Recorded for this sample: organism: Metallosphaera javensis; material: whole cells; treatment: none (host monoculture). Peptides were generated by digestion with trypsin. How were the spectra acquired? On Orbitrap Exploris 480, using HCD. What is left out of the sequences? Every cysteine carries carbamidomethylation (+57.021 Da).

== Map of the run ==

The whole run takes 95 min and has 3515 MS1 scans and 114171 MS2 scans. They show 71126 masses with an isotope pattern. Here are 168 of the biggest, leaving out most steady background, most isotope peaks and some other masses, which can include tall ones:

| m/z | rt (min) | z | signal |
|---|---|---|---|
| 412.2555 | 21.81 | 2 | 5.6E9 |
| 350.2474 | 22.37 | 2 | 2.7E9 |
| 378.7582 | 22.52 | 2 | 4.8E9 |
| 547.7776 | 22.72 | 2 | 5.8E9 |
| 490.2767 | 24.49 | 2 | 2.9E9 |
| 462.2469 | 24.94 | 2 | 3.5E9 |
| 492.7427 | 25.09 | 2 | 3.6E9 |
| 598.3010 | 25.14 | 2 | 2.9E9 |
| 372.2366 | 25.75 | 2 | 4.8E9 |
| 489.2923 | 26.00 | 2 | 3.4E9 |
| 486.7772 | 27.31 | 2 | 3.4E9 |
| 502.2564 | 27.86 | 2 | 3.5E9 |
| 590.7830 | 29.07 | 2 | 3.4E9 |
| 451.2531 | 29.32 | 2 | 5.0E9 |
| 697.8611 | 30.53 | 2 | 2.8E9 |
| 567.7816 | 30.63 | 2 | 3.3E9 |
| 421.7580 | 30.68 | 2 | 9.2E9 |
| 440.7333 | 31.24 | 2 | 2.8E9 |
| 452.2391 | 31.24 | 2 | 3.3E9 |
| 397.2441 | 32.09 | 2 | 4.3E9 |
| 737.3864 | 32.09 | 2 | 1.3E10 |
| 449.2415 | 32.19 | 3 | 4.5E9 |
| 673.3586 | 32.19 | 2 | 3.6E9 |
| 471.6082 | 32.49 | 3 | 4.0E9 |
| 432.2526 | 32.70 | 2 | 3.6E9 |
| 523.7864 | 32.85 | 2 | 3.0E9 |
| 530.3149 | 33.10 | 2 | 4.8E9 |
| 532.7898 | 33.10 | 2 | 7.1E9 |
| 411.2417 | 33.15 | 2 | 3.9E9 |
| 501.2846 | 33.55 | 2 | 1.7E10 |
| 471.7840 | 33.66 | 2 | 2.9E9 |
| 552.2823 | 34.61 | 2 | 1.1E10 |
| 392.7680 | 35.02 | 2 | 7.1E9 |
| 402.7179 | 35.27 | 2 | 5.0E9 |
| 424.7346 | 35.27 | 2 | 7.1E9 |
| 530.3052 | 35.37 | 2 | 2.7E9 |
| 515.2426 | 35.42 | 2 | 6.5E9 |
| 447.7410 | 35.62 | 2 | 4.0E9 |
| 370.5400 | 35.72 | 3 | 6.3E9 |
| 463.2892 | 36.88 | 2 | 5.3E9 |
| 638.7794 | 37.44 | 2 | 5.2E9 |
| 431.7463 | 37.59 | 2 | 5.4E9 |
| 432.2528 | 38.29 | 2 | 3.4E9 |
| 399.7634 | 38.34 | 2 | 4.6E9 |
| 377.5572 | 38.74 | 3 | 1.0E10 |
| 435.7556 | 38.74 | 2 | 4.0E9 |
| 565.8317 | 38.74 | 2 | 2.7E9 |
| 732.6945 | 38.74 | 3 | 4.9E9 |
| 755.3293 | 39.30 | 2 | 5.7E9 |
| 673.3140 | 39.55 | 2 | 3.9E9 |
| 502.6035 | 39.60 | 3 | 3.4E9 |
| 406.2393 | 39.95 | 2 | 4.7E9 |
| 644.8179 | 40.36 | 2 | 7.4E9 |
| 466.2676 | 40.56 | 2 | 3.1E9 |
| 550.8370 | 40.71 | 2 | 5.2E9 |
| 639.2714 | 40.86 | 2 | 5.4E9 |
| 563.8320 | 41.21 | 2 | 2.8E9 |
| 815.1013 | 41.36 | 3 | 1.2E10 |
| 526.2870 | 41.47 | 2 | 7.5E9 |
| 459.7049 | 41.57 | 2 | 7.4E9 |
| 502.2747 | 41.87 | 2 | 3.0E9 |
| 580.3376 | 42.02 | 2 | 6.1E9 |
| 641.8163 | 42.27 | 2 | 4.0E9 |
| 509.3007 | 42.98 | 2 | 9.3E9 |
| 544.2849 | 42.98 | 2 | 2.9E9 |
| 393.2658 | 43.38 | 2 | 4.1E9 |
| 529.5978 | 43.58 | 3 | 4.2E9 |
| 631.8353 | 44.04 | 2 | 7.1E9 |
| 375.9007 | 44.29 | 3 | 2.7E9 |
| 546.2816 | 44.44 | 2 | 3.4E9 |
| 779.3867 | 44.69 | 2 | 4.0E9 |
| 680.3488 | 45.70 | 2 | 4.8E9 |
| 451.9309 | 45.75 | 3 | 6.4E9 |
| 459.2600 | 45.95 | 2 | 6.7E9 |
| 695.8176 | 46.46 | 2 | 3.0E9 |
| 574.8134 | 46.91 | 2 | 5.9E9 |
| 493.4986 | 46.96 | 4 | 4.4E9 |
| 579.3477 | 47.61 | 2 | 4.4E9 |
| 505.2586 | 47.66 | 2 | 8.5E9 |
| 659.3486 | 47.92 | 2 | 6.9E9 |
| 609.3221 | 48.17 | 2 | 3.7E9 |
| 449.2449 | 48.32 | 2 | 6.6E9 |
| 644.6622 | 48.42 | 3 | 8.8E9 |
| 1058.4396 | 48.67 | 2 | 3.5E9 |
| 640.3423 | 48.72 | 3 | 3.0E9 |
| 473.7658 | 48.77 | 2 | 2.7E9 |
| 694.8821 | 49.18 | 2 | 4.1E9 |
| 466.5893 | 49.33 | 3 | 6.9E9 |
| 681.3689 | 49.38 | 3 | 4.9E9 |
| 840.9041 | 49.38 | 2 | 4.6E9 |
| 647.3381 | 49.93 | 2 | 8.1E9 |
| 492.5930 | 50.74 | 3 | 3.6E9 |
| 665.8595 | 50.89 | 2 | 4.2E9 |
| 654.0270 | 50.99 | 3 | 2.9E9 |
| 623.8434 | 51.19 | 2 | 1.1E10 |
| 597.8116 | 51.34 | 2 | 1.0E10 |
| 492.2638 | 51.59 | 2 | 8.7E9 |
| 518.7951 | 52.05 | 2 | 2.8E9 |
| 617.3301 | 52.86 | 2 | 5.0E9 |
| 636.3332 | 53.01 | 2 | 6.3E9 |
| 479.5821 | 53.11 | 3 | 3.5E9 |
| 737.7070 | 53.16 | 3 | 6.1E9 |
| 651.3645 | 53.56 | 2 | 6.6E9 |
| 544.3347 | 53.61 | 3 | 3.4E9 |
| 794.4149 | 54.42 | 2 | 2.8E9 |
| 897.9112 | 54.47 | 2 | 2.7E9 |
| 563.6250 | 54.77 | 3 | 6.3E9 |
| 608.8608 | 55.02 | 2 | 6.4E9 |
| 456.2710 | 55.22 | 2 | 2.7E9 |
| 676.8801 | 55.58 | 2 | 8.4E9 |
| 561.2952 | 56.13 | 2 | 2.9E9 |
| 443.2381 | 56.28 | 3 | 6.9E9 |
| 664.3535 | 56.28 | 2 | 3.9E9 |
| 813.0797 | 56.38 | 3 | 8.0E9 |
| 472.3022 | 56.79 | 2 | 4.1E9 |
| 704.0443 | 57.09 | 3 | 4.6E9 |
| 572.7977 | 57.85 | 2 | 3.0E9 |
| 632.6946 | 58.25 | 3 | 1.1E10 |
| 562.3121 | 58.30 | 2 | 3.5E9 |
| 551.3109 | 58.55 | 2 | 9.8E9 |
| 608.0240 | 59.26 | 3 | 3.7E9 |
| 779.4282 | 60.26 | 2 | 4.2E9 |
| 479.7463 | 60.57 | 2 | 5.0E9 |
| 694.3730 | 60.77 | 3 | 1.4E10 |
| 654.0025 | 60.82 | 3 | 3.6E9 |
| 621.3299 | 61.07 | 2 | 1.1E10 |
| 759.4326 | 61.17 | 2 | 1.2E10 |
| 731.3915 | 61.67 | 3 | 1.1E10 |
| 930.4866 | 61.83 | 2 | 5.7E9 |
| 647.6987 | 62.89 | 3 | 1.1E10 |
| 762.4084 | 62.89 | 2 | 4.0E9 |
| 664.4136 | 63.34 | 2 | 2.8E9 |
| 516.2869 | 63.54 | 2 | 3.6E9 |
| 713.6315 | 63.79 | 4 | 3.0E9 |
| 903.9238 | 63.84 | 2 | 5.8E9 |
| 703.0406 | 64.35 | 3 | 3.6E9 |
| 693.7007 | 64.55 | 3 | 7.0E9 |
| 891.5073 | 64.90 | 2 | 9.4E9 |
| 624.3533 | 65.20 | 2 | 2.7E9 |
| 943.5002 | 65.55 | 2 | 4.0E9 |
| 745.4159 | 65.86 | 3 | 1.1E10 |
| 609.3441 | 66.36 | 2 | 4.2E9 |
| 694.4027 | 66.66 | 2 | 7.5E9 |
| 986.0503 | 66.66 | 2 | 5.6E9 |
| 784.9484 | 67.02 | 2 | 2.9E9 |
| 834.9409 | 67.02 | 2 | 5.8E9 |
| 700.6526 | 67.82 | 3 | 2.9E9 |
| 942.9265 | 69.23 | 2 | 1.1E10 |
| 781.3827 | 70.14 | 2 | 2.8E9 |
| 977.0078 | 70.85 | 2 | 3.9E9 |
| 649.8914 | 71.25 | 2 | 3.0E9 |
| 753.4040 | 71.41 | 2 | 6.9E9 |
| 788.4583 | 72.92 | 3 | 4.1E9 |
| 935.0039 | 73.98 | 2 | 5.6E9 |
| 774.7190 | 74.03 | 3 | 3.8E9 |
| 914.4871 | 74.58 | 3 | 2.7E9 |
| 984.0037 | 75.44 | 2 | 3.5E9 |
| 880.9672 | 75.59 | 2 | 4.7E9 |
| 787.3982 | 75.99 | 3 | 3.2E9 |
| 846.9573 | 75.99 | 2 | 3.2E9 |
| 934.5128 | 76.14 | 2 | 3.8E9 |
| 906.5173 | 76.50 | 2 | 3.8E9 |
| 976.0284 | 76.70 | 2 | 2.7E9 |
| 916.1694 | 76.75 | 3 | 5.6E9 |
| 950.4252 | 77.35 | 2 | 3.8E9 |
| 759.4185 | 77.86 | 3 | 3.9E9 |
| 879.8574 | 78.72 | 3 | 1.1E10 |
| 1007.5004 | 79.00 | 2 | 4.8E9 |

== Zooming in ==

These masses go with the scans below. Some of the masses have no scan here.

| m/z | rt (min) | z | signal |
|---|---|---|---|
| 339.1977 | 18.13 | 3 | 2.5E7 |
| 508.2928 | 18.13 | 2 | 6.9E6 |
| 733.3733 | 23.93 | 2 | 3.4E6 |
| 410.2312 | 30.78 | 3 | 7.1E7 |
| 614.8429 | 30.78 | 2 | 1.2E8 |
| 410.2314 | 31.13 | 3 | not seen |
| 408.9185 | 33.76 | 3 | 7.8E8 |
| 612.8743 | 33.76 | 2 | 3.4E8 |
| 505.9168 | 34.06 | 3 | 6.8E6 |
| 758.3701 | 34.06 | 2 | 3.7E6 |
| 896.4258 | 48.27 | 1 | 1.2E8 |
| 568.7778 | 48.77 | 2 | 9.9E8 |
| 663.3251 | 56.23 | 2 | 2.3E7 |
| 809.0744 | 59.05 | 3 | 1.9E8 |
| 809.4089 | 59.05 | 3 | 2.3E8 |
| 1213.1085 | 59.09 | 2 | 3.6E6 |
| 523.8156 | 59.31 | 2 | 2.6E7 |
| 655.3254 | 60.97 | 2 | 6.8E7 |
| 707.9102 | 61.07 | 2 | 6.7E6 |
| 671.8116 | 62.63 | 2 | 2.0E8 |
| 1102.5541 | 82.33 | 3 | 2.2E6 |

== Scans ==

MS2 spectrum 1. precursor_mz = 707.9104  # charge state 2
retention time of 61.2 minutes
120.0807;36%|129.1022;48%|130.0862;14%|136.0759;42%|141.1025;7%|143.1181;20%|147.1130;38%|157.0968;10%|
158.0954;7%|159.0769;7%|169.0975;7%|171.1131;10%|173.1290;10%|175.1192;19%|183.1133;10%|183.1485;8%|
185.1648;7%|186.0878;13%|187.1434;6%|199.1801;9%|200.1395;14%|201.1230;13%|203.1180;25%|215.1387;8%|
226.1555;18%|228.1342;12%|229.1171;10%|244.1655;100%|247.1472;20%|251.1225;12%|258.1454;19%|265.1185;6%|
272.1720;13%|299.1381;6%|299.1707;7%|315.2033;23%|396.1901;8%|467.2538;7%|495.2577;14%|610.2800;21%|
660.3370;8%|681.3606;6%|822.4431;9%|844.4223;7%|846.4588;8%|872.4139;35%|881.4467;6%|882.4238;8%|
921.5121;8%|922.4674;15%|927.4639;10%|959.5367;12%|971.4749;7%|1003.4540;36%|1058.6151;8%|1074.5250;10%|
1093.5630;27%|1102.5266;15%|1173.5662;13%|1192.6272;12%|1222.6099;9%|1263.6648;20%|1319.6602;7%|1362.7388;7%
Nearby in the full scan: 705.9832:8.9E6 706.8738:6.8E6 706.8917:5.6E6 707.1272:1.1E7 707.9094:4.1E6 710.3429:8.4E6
Annotation: 129.1022: y1-H2O, 130.0862: y1-NH3, 147.1130: y1, 159.0769: b2, 258.1454: b3, 846.4588: y8, 959.5367: y9, 1058.6151: y10
Peptide: TGVVVLTEDGLALK
Posterior probability: 90%
Lower-ranked matches: n/a

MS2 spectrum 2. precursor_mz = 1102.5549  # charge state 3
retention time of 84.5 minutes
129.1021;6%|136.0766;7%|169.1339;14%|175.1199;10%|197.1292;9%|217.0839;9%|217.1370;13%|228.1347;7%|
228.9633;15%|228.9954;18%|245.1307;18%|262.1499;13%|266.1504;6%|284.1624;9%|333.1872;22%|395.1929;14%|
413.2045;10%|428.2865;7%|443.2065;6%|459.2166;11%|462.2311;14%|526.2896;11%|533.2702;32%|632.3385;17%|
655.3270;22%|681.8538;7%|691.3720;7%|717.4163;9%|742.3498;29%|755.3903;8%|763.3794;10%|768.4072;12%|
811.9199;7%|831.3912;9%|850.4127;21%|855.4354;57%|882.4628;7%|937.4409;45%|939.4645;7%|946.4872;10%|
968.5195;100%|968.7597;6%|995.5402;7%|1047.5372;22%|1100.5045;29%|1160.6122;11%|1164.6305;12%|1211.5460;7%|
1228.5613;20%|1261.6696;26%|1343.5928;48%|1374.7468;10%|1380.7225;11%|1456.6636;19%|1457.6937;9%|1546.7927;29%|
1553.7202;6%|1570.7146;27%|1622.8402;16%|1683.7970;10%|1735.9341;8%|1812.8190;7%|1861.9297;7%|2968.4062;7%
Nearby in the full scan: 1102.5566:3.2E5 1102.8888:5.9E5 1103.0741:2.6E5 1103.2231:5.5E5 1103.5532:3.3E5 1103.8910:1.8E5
Annotation: nothing assigned
Peptide: no peptide assigned

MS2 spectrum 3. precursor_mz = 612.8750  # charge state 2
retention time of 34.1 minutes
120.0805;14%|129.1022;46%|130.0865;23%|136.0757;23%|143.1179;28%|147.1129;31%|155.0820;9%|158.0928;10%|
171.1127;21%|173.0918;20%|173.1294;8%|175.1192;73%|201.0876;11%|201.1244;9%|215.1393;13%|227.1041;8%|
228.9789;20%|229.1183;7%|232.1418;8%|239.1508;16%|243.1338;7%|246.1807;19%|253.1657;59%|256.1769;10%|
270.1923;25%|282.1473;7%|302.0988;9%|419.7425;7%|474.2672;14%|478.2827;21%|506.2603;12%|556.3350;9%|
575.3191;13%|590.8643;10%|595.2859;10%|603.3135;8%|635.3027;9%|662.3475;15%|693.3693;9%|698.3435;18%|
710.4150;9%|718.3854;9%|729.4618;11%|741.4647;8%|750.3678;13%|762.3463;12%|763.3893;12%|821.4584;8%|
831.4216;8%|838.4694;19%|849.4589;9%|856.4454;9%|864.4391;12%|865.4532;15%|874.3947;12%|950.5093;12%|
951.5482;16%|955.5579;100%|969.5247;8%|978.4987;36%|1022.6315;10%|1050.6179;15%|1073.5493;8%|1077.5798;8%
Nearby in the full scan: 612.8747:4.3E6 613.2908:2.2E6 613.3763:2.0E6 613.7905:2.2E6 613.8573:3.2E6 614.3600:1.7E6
Annotation: 158.0928: y1-NH3, 175.1192: y1, 253.1657: b2-NH3, 256.1769: y2-H2O, 270.1923: b2, 419.7425: b7^2, 478.2827: y8^2, 556.3350: y9^2, 710.4150: b6, 729.4618: y6, 821.4584: b7-NH3, 838.4694: b7, 955.5579: y8, 1022.6315: a9, 1050.6179: b9
Peptide: LRPETIQLVR
Posterior probability: 99%
Lower-ranked matches: n/a

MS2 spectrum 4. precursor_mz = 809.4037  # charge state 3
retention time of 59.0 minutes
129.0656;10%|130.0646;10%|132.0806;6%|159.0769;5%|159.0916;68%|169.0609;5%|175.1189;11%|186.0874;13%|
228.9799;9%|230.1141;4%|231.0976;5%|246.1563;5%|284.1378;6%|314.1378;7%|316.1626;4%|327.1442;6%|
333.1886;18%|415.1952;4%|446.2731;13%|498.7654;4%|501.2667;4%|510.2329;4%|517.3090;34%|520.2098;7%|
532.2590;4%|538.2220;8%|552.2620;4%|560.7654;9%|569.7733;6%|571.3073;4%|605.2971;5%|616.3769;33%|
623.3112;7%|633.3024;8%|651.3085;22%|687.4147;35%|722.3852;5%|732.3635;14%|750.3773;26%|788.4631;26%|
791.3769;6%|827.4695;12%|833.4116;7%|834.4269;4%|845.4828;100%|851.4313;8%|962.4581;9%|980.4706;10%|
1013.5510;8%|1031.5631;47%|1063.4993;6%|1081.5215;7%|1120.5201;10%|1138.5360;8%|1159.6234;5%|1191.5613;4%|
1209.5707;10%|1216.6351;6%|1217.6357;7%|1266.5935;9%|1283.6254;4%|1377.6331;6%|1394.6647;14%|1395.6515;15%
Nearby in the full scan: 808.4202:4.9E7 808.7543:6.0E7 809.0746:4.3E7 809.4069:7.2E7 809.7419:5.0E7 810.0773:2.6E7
Annotation: 129.0656: int GA, 159.0769: a2, 159.0916: W immonium, 169.0609: b2-H2O, 175.1189: y1, 186.0874: int GAG, 230.1141: int TGA, 231.0976: int TE, 246.1563: y2, 316.1626: y3-NH3, 333.1886: y3, 446.2731: y4, 510.2329: a5, 517.3090: y5, 520.2098: b5-H2O, 532.2590: b10-H2O^2, 538.2220: b5, 560.7654: b11-H2O^2, 569.7733: b11^2, 605.2971: b12^2, 616.3769: y6, 623.3112: a6, 633.3024: b6-H2O, 651.3085: b6, 687.4147: y7, 722.3852: a7, 732.3635: b7-H2O, 750.3773: b7, 788.4631: y8, 827.4695: y9-H2O, 833.4116: b8-H2O, 845.4828: y9, 851.4313: b8, 962.4581: b9-H2O, 980.4706: b9, 1013.5510: y10-H2O, 1031.5631: y10, 1063.4993: b10-H2O, 1081.5215: b10, 1120.5201: b11-H2O, 1138.5360: b11, 1191.5613: b12-H2O, 1209.5707: b12, 1217.6357: y12, 1266.5935: b13, 1377.6331: b14-H2O, 1395.6515: b14
Peptide: EGVDHLVTETGAGQ[Deamidated]WGTAVALSAR
Posterior probability: 70%
Lower-ranked matches: EGVDHLVTETGAGQWGTAVALSAR as its M+1 isotope (25%)
A deamidated peptide is hard to tell from a heavier isotope of the unmodified one.

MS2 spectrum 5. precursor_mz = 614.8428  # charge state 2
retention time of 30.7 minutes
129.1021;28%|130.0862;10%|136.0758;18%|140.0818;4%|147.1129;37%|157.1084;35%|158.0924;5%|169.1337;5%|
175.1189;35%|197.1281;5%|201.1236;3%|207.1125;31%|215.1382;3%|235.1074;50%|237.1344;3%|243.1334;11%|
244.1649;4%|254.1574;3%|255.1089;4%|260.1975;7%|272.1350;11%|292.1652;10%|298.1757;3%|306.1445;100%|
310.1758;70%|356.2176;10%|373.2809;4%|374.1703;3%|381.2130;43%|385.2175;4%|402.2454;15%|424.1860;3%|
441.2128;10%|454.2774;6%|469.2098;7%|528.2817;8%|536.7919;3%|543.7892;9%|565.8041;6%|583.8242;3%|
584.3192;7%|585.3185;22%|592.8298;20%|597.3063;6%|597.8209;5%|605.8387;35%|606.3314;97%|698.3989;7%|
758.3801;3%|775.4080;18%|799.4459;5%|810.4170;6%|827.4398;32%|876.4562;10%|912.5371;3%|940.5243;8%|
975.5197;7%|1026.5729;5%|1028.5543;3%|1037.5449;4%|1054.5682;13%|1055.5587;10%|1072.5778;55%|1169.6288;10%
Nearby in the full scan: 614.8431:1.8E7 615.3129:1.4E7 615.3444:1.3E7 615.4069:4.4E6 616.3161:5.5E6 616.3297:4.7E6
Annotation: 157.1084: y1-H2O, 158.0924: y1-NH3, 175.1189: y1, 237.1344: b2-NH3, 254.1574: b2, 272.1350: y2-NH3, 298.1757: int PVT, 374.1703: int PFE, 385.2175: y3-NH3, 402.2454: y3, 454.2774: b4, 528.2817: y9-NH3^2, 536.7919: y9^2, 605.8387: parent-H2O^2, 606.3314: parent-NH3^2, 698.3989: b6, 758.3801: y6-NH3, 775.4080: y6, 799.4459: a7, 810.4170: b7-NH3, 827.4398: b7, 876.4562: y7, 940.5243: b8, 975.5197: y8, 1026.5729: a9, 1037.5449: b9-NH3, 1054.5682: b9, 1055.5587: y9-NH3, 1072.5778: y9
Peptide: RPVTPFEINR
Posterior probability: 99%
Lower-ranked matches: n/a

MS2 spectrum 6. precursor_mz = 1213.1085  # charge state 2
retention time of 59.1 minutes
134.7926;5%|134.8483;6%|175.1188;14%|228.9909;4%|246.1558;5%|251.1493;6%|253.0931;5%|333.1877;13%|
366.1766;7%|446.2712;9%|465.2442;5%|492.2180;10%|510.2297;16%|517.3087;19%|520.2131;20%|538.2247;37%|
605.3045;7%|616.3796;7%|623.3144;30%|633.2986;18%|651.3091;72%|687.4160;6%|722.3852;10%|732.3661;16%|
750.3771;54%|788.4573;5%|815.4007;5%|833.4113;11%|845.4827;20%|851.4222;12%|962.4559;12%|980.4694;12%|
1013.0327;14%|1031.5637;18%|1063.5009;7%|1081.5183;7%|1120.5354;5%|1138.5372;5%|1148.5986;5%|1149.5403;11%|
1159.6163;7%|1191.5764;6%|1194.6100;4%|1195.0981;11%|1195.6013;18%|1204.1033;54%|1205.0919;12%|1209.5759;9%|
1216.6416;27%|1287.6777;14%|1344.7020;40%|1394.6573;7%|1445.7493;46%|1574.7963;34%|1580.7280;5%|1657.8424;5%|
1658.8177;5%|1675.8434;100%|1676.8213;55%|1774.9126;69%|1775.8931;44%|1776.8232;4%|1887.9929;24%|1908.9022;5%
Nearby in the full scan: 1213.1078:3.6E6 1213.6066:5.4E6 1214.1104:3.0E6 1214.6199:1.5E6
Annotation: 175.1188: y1, 246.1558: y2, 251.1493: int HL, 253.0931: int DH, 333.1877: y3, 366.1766: int DHL, 446.2712: y4, 465.2442: int VDHL, 510.2297: a5, 517.3087: y5, 520.2131: b5-H2O, 538.2247: b5, 616.3796: y6, 623.3144: a6, 633.2986: b6-H2O, 651.3091: b6, 687.4160: y7, 722.3852: a7, 732.3661: b7-H2O, 750.3771: b7, 788.4573: y8, 833.4113: b8-H2O, 845.4827: y9, 851.4222: b8, 962.4559: b9-H2O, 980.4694: b9, 1013.0327: y20^2, 1031.5637: y10, 1063.5009: b10-H2O, 1081.5183: b10, 1120.5354: b11-H2O, 1138.5372: b11, 1148.5986: y23^2, 1159.6163: y11, 1191.5764: b12-H2O, 1204.1033: parent-H2O^2, 1209.5759: b12, 1216.6416: y12, 1287.6777: y13, 1344.7020: y14, 1394.6573: b14, 1445.7493: y15, 1574.7963: y16, 1580.7280: b15, 1657.8424: y17-H2O, 1658.8177: y17-NH3, 1675.8434: y17, 1774.9126: y18, 1887.9929: y19, 1908.9022: b19
Peptide: EGVDHLVTETGAGQWGTAVALSAR
Posterior probability: 99%
Lower-ranked matches: n/a

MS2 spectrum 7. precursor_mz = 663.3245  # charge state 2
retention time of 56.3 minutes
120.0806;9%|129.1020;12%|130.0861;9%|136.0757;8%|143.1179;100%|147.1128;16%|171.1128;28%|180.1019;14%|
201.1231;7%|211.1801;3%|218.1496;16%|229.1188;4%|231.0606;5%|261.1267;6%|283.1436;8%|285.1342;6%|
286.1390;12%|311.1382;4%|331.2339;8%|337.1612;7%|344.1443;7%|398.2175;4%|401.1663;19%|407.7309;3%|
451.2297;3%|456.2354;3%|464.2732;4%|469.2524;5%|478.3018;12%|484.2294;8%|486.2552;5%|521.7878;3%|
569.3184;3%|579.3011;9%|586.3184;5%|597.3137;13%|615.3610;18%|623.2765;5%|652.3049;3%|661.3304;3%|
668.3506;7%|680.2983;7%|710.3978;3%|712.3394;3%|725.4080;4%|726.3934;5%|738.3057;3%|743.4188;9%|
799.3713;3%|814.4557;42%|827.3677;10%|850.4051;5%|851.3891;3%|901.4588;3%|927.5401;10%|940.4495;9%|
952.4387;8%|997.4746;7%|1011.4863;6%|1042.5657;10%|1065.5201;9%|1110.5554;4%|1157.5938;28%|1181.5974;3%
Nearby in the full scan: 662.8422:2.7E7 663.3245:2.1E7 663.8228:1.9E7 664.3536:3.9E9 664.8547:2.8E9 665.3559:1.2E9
Annotation: 120.0806: F immonium, 261.1267: b2, 451.2297: y3, 623.2765: y5, 738.3057: y6, 851.3891: y7, 952.4387: y8, 1065.5201: y9
Peptide: LM[Oxidation]ITLDGDFER
Posterior probability: 90%
Lower-ranked matches: n/a

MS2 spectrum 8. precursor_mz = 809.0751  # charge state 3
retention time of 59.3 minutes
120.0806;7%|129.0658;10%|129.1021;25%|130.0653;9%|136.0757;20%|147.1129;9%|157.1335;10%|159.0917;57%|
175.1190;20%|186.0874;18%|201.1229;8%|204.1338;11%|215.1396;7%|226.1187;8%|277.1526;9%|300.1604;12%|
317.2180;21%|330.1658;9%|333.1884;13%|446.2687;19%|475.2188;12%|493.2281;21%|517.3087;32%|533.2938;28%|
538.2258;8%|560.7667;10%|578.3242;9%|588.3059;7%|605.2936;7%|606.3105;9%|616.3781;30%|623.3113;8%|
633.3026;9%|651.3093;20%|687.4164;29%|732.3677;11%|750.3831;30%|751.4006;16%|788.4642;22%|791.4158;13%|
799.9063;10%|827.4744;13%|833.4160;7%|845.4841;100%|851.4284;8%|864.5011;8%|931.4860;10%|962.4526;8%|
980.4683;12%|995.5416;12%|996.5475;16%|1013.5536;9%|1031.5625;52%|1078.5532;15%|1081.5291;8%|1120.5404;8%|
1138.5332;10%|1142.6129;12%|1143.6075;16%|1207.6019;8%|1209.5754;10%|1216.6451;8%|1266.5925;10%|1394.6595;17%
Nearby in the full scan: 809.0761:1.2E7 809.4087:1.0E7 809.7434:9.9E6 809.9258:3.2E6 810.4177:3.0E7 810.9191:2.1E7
The same neutral mass as scan 6, in a different charge state and at about the same time. The peaks in common include that scan's y4, y5, y6, y7, y8, y9, y10 and y12.
Annotation: 129.0658: int GA, 159.0917: W immonium, 175.1190: y1, 186.0874: int GQ, 201.1229: int VT, 330.1658: int VTE, 333.1884: y3, 446.2687: y4, 517.3087: y5, 538.2258: b5, 560.7667: b11-H2O^2, 605.2936: b12^2, 616.3781: y6, 623.3113: a6, 633.3026: b6-H2O, 651.3093: b6, 687.4164: y7, 732.3677: b7-H2O, 750.3831: b7, 788.4642: y8, 827.4744: y9-H2O, 833.4160: b8-H2O, 845.4841: y9, 851.4284: b8, 962.4526: b9-H2O, 980.4683: b9, 1013.5536: y10-H2O, 1031.5625: y10, 1138.5332: b11, 1209.5754: b12, 1216.6451: y12, 1266.5925: b13, 1394.6595: b14
Peptide: EGVDHLVTETGAGQWGTAVALSAR
Posterior probability: 99%
Lower-ranked matches: n/a

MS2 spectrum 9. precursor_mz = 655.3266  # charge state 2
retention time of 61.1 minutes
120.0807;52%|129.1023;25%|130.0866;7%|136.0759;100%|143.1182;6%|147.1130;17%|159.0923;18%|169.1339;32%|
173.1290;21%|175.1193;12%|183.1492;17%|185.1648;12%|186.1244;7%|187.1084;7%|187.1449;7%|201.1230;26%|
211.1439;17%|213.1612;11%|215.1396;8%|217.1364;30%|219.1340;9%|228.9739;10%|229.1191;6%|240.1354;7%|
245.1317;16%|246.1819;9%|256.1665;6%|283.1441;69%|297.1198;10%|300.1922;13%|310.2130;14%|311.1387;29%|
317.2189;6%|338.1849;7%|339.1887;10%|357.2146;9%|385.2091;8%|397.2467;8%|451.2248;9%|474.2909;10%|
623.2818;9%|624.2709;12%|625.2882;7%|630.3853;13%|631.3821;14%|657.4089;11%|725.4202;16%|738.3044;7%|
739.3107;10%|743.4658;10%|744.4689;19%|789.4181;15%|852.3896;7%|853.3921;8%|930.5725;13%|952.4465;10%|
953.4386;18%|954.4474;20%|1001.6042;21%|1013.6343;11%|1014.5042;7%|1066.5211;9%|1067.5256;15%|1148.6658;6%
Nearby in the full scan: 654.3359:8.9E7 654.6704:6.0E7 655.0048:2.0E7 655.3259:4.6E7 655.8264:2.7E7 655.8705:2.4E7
Compared with scan 7, this peptide measures about 16.00 Da lighter. Recurring here: that scan's y3, y5, y6 and y8. Moved by the same mass: that scan's b2 to 245.1317.
Annotation: 120.0807: F immonium, 175.1193: y1, 217.1364: a2, 245.1317: b2, 451.2248: y3, 623.2818: y5, 738.3044: y6, 952.4465: y8
Peptide: LMITLDGDFER
Posterior probability: 90%
Lower-ranked matches: n/a

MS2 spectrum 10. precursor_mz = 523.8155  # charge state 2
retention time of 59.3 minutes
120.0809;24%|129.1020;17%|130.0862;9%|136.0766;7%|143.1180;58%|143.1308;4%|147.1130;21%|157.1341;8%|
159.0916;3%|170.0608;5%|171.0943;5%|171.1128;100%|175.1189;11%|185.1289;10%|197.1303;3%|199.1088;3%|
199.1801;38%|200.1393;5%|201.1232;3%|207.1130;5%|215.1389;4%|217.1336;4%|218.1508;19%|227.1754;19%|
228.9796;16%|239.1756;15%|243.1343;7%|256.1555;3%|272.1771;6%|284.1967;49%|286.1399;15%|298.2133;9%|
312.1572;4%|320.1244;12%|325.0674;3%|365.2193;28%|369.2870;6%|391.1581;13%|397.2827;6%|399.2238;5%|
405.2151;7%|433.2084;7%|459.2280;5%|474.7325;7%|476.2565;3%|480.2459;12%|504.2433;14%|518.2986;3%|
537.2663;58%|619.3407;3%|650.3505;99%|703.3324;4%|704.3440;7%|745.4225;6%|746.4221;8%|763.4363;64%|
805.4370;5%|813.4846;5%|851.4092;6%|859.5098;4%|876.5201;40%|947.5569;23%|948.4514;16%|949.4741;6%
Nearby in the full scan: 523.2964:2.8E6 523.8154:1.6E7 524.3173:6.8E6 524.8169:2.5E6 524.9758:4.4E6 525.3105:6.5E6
Annotation: 120.0809: F immonium, 129.1020: y1-H2O, 130.0862: y1-NH3, 143.1180: a2, 147.1130: y1, 157.1341: int AL-CO, 171.1128: b2, 185.1289: int AL, 199.1801: int LL-CO, 200.1393: y2-H2O, 201.1232: y2-NH3, 218.1508: y2, 227.1754: int LL, 284.1967: b3, 286.1399: int IGD, 298.2133: int ALL, 320.1244: int GDF, 365.2193: y3, 369.2870: a4, 397.2827: b4, 399.2238: int LIGD, 433.2084: int IGDF, 480.2459: y4, 537.2663: y5, 650.3505: y6, 745.4225: y7-H2O, 763.4363: y7, 876.5201: y8, 947.5569: y9
Peptide: VALLIGDFAK
Posterior probability: 99%
Lower-ranked matches: n/a

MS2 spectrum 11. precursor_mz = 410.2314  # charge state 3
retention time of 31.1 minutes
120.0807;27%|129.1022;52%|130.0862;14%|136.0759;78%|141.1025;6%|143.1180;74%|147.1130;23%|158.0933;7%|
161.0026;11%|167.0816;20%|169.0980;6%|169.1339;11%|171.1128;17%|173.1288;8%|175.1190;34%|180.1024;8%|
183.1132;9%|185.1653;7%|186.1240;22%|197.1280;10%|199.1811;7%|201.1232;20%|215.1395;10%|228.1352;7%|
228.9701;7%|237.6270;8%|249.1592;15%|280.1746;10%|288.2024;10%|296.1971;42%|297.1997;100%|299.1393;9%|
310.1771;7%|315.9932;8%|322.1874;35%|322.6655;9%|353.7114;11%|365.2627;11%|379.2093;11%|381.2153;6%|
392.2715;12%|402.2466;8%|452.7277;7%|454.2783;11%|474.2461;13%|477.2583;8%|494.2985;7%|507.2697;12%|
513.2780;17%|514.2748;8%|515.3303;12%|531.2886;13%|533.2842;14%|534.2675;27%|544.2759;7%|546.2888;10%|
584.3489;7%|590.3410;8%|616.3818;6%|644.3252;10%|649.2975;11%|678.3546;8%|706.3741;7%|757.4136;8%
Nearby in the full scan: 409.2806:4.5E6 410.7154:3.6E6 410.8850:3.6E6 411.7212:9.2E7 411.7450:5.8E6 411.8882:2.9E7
The same neutral mass as scan 5, at another charge and at about the same time. Recurring here: scan 5's b4, y1 and y3.
Annotation: 120.0807: F immonium, 158.0933: y1-NH3, 175.1190: y1, 402.2466: y3, 454.2783: b4, 513.2780: y4-H2O, 531.2886: y4, 678.3546: y5
Peptide: RPVTPFEINR
Posterior probability: 90%
Lower-ranked matches: n/a

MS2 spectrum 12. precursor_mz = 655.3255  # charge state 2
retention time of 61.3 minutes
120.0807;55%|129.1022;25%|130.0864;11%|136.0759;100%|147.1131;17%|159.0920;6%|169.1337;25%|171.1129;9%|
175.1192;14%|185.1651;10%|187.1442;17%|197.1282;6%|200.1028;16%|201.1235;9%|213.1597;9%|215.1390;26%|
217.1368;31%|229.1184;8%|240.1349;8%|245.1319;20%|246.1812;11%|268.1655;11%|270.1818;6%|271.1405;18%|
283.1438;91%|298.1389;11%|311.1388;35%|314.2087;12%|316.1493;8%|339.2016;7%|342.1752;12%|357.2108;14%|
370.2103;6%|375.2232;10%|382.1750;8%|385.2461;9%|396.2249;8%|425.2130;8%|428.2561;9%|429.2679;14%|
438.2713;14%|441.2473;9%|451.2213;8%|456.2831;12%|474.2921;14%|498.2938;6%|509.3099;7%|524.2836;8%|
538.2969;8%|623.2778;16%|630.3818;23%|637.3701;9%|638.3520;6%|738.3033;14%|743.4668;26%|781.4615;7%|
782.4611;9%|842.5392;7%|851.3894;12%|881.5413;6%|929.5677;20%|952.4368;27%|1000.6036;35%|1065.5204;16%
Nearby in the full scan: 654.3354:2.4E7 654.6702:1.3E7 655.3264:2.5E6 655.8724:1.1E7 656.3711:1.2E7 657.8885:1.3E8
The same precursor as scan 9 and at about the same time. Recurring here: that scan's b2, y1, y5, y6 and y8.
Annotation: 120.0807: F immonium, 175.1192: y1, 217.1368: a2, 245.1319: b2, 623.2778: y5, 738.3033: y6, 851.3894: y7, 952.4368: y8, 1065.5204: y9
Peptide: LMITLDGDFER
Posterior probability: 99%
Lower-ranked matches: n/a

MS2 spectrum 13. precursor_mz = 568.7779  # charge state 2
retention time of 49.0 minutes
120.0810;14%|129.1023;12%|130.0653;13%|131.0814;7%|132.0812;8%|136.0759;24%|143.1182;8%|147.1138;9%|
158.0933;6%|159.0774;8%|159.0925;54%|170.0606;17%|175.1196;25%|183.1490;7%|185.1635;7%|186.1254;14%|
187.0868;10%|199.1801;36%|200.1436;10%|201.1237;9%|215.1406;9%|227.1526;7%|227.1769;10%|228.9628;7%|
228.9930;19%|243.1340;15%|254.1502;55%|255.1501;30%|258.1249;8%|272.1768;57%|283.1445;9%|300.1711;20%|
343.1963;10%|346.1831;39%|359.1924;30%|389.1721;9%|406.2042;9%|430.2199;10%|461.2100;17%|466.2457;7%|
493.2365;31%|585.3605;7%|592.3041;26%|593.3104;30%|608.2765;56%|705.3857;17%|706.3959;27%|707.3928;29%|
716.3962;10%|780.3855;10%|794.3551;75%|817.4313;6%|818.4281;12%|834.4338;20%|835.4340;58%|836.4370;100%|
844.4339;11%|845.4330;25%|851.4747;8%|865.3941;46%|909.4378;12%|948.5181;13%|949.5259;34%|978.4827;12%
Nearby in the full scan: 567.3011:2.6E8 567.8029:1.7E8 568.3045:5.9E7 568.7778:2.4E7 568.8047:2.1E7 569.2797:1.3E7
Annotation: 120.0810: F immonium, 131.0814: a2, 158.0933: y1-NH3, 159.0774: b2, 159.0925: W immonium, 175.1196: y1, 254.1502: b3-H2O, 343.1963: b4, 346.1831: y3, 389.1721: y6-NH3^2, 461.2100: y4, 608.2765: y5, 794.3551: y6, 865.3941: y7, 978.4827: y8
Peptide: GTLAWFDGNR
Posterior probability: 99%
Lower-ranked matches: n/a
Likely co-fragmented peptide: WLEIVSGSSR [z=2] - 300.1711: b2, 406.2042: y4, 493.2365: y5, 592.3041: y6, 705.3857: y7, 834.4338: y8

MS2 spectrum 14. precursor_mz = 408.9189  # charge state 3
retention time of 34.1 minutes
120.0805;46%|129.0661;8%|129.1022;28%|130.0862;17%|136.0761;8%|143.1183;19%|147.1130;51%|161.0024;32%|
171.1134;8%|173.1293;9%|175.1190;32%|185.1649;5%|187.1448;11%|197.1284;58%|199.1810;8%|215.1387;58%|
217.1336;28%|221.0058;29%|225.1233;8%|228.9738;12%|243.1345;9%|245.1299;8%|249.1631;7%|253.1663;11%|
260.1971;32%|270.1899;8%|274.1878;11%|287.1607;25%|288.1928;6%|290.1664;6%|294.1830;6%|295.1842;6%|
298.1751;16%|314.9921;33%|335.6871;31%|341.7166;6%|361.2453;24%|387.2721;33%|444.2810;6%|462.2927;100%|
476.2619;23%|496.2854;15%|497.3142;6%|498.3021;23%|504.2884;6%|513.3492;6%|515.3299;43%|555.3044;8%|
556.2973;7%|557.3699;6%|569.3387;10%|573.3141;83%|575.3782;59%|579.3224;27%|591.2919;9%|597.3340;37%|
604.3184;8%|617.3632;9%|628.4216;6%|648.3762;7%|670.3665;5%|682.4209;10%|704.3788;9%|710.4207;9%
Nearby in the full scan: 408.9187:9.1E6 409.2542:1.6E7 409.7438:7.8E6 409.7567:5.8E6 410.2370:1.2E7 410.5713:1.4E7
Same neutral mass as scan 3, at another charge and at about the same time. The peaks in common include that scan's b2, b6 and y1.
Annotation: 175.1190: y1, 253.1663: b2-NH3, 270.1899: b2, 274.1878: y2, 290.1664: b5-H2O^2, 387.2721: y3, 496.2854: b4, 498.3021: y4-NH3, 515.3299: y4, 569.3387: a5, 579.3224: b5-H2O, 597.3340: b5, 682.4209: a6, 710.4207: b6
Peptide: LRPETIQLVR
Posterior probability: 99%
Lower-ranked matches: n/a

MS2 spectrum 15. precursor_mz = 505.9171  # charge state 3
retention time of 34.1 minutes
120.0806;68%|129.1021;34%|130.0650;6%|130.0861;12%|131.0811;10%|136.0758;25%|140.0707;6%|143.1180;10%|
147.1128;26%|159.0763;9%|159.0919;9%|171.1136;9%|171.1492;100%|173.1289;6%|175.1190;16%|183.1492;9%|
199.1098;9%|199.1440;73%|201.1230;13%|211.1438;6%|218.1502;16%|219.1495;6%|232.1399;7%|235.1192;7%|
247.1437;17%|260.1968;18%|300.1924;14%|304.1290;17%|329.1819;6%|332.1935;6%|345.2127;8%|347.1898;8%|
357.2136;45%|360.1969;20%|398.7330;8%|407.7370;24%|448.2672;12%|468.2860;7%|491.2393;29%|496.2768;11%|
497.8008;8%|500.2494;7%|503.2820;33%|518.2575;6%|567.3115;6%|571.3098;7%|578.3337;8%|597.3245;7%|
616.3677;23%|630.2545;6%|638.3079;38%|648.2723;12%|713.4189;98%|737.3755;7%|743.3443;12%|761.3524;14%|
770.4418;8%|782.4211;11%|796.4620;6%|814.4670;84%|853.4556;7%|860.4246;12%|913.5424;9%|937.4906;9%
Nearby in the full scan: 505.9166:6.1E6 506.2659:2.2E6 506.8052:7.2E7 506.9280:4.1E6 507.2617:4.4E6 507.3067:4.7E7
Annotation: 120.0806: F immonium, 175.1190: y1, 232.1399: y2, 300.1924: int SLV, 360.1969: y3, 491.2393: y4, 638.3079: y5, 648.2723: b6-H2O, 737.3755: y6, 761.3524: b7-H2O, 860.4246: b8-H2O, 937.4906: y8
Peptide: ETNPHSLVFMQGR
Posterior probability: 99%
Lower-ranked matches: n/a

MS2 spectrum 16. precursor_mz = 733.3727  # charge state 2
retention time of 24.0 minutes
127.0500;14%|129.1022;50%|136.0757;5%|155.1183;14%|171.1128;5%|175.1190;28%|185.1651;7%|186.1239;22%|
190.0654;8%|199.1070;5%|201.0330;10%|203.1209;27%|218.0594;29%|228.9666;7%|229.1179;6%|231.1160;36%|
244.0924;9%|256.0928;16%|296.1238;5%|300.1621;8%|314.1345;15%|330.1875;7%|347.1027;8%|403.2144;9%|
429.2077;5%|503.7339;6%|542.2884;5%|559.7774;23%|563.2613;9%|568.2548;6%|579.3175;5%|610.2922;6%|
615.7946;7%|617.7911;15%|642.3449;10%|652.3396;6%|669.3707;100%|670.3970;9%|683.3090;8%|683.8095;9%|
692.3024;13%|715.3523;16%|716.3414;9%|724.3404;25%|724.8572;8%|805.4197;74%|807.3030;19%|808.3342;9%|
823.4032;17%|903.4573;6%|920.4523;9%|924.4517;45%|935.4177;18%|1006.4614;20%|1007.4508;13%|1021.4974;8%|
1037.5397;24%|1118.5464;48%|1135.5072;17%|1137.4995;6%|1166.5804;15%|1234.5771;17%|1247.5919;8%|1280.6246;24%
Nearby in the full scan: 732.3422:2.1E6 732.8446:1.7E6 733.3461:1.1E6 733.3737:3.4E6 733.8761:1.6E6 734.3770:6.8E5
Annotation: 136.0757: Y immonium, 175.1190: y1, 186.1239: b2, 300.1621: b3, 429.2077: b4, 542.2884: b5, 610.2922: y5, 724.3404: y6, 724.8572: parent-NH3^2, 823.4032: y7, 924.4517: y8, 1037.5397: y9, 1166.5804: y10, 1280.6246: y11
Peptide: GKNELTVNYNSAR
Posterior probability: 99%
Lower-ranked matches: n/a

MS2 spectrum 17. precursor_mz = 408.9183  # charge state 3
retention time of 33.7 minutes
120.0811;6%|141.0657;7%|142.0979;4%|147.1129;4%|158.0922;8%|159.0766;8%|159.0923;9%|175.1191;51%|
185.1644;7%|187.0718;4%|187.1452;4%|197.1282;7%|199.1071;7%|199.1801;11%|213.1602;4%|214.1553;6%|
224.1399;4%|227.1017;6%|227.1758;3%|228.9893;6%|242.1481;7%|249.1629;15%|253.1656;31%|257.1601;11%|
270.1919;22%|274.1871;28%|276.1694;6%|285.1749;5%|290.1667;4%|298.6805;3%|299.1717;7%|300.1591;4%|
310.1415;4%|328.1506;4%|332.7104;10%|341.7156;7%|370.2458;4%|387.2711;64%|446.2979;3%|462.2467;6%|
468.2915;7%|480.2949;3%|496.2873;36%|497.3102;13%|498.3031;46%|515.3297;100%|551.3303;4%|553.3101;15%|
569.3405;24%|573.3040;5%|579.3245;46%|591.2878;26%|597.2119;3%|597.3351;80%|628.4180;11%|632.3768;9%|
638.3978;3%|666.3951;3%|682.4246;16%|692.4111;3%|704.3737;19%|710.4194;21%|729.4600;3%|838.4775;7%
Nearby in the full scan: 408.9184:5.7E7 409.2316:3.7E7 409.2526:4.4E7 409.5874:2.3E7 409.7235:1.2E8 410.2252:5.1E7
The same precursor as scan 14 and at about the same time. Recurring here: scan 14's b2, b4, b5, b6, y1, y2, y3 and y4.
Annotation: 158.0922: y1-NH3, 175.1191: y1, 185.1644: int LV-CO, 199.1071: int PE-CO, 213.1602: int LV, 214.1553: int IQ-CO, 227.1017: int PE, 242.1481: int IQ, 253.1656: b2-NH3, 257.1601: y2-NH3, 270.1919: b2, 274.1871: y2, 290.1667: b5-H2O^2, 299.1717: b5^2, 310.1415: int PET-H2O, 328.1506: int PET, 370.2458: y3-NH3, 387.2711: y3, 468.2915: a4, 496.2873: b4, 498.3031: y4-NH3, 515.3297: y4, 569.3405: a5, 579.3245: b5-H2O, 597.3351: b5, 628.4180: y5, 682.4246: a6, 692.4111: b6-H2O, 710.4194: b6, 729.4600: y6, 838.4775: b7
Peptide: LRPETIQLVR
Posterior probability: 99%
Lower-ranked matches: n/a

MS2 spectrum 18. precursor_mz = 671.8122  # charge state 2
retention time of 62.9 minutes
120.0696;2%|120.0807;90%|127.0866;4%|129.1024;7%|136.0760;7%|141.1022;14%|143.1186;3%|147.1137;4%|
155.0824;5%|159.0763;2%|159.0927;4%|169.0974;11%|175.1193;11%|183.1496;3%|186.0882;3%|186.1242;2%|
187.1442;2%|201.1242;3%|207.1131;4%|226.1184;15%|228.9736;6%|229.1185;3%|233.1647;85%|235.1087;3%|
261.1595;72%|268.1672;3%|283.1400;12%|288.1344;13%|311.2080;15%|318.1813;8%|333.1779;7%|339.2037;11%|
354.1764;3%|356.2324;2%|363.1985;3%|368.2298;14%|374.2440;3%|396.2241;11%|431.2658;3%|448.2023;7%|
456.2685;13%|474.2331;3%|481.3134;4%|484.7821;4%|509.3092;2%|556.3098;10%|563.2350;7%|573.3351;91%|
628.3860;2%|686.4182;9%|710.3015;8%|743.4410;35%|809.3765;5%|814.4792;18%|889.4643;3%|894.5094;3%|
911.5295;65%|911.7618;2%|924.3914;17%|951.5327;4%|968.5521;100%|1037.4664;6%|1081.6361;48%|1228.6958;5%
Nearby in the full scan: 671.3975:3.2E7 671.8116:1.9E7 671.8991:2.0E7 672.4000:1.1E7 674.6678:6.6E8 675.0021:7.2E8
Annotation: 120.0807: F immonium, 129.1024: y1-H2O, 147.1137: y1, 159.0763: b2, 288.1344: b3-H2O, 333.1779: y3, 448.2023: y4, 563.2350: y5, 710.3015: y6, 1037.4664: y9
Peptide: ASFVDIFDDGEK
Posterior probability: 99%
Lower-ranked matches: n/a
Likely co-fragmented peptide: IFLGPAGIPLSTR [z=2] - 175.1193: y1, 261.1595: b2, 363.1985: y3, 374.2440: b3, 431.2658: b4, 573.3351: y5, 686.4182: y6, 743.4410: y7, 814.4792: y8, 911.5295: y9, 968.5521: y10, 1081.6361: y11

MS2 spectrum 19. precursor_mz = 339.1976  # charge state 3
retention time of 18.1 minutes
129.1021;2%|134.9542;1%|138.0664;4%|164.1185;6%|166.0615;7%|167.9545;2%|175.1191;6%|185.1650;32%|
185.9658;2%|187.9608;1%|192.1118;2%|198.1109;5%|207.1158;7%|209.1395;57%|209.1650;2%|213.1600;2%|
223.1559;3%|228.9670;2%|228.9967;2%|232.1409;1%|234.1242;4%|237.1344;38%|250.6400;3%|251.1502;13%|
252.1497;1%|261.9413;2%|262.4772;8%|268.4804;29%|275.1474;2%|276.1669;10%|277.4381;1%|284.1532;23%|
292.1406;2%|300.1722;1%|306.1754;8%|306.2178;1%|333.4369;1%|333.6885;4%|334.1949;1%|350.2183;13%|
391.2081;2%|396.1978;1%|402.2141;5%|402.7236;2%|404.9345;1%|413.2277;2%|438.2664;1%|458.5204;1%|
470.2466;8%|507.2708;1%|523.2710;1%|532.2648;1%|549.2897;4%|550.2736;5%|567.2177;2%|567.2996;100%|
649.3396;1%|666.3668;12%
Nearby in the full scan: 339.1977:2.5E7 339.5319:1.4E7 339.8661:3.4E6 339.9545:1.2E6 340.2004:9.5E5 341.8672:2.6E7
Annotation: 175.1191: y1, 185.1650: a2, 198.1109: y3-H2O^2, 207.1158: y3^2, 209.1395: int HV-CO, 213.1600: b2, 223.1559: int LH-CO, 237.1344: int HV, 251.1502: int LH, 268.4804: y7^3, 275.1474: y5-H2O^2, 276.1669: y2, 284.1532: y5^2, 292.1406: int PGH, 306.1754: y8^3, 333.6885: y6^2, 350.2183: b3, 391.2081: int HVPG, 396.1978: y3-NH3, 402.2141: y7^2, 413.2277: y3, 470.2466: y4, 549.2897: y5-H2O, 550.2736: y5-NH3, 567.2996: y5, 649.3396: y6-NH3, 666.3668: y6
Peptide: VLHVPGHTR
Posterior probability: 99%
Lower-ranked matches: n/a

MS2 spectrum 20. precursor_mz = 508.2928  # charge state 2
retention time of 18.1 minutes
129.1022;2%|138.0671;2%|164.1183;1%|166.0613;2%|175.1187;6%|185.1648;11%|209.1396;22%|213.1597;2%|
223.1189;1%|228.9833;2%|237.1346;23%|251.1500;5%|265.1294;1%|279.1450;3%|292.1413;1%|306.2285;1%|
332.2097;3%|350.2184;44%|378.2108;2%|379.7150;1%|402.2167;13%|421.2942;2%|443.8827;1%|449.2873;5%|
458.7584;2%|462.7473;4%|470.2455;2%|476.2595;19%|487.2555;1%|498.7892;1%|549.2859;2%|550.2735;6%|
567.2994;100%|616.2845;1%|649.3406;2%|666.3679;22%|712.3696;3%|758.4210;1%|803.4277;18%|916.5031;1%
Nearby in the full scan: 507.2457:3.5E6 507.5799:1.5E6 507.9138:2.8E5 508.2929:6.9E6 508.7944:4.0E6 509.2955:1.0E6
The same neutral mass as scan 19, at another charge and at about the same time. Shared peaks include scan 19's b2, b3, y1, y4, y5, y6 and y7^2.
Annotation: 175.1187: y1, 185.1648: a2, 209.1396: int HV-CO, 213.1597: b2, 237.1346: int HV, 251.1500: int LH, 292.1413: int PGH, 332.2097: b3-H2O, 350.2184: b3, 402.2167: y7^2, 421.2942: a4, 449.2873: b4, 458.7584: y8^2, 470.2455: y4, 549.2859: y5-H2O, 550.2735: y5-NH3, 567.2994: y5, 649.3406: y6-NH3, 666.3679: y6, 803.4277: y7, 916.5031: y8
Peptide: VLHVPGHTR
Posterior probability: 99%
Lower-ranked matches: n/a

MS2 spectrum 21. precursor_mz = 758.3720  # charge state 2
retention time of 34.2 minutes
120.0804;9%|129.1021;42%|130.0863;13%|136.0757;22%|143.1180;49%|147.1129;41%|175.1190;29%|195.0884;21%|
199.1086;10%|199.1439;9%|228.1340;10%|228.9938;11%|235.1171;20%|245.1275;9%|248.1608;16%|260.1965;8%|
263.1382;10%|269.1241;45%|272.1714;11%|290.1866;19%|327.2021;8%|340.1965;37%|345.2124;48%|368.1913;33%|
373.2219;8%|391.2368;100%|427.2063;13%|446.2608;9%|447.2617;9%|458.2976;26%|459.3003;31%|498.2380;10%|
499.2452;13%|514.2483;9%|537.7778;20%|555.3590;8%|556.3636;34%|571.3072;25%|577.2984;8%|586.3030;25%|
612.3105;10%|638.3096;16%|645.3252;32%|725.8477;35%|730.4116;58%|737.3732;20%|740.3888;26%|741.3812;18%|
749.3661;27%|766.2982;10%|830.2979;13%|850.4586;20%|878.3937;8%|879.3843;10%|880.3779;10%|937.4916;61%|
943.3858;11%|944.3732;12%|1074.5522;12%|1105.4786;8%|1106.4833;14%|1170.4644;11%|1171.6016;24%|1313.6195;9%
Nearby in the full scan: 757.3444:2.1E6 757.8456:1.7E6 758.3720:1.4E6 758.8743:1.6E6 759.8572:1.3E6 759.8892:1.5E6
Same neutral mass as scan 15, at another charge and at about the same time. The peaks in common include that scan's y1, y5, y6 and y8.
Annotation: 120.0804: F immonium, 175.1190: y1, 447.2617: int SLVF, 537.7778: y9^2, 577.2984: y10-H2O^2, 586.3030: y10^2, 638.3096: y5, 737.3732: y6, 749.3661: parent-H2O^2, 850.4586: y7, 937.4916: y8, 1074.5522: y9, 1171.6016: y10
Peptide: ETNPHSLVFMQGR
Posterior probability: 99%
Lower-ranked matches: n/a

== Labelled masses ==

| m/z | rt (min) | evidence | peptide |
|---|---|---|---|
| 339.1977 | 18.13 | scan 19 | VLHVPGHTR |
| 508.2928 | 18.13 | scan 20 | VLHVPGHTR |
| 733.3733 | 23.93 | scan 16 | GKNELTVNYNSAR |
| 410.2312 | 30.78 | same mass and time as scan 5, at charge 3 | RPVTPFEINR |
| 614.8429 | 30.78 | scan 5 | RPVTPFEINR |
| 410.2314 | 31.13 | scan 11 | RPVTPFEINR |
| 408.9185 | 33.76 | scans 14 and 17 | LRPETIQLVR |
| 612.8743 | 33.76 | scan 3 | LRPETIQLVR |
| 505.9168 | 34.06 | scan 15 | ETNPHSLVFMQGR |
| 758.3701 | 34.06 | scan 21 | ETNPHSLVFMQGR |
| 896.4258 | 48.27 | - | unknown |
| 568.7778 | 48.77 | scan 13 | GTLAWFDGNR |
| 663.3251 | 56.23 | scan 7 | LM[Oxidation]ITLDGDFER |
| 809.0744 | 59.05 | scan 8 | EGVDHLVTETGAGQWGTAVALSAR |
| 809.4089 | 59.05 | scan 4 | EGVDHLVTETGAGQ[Deamidated]WGTAVALSAR (uncertain) |
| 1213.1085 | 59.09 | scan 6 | EGVDHLVTETGAGQWGTAVALSAR |
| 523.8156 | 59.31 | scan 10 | VALLIGDFAK |
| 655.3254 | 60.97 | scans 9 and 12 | LMITLDGDFER |
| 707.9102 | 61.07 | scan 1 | TGVVVLTEDGLALK |
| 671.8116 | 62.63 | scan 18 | ASFVDIFDDGEK |
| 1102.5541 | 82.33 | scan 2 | unknown |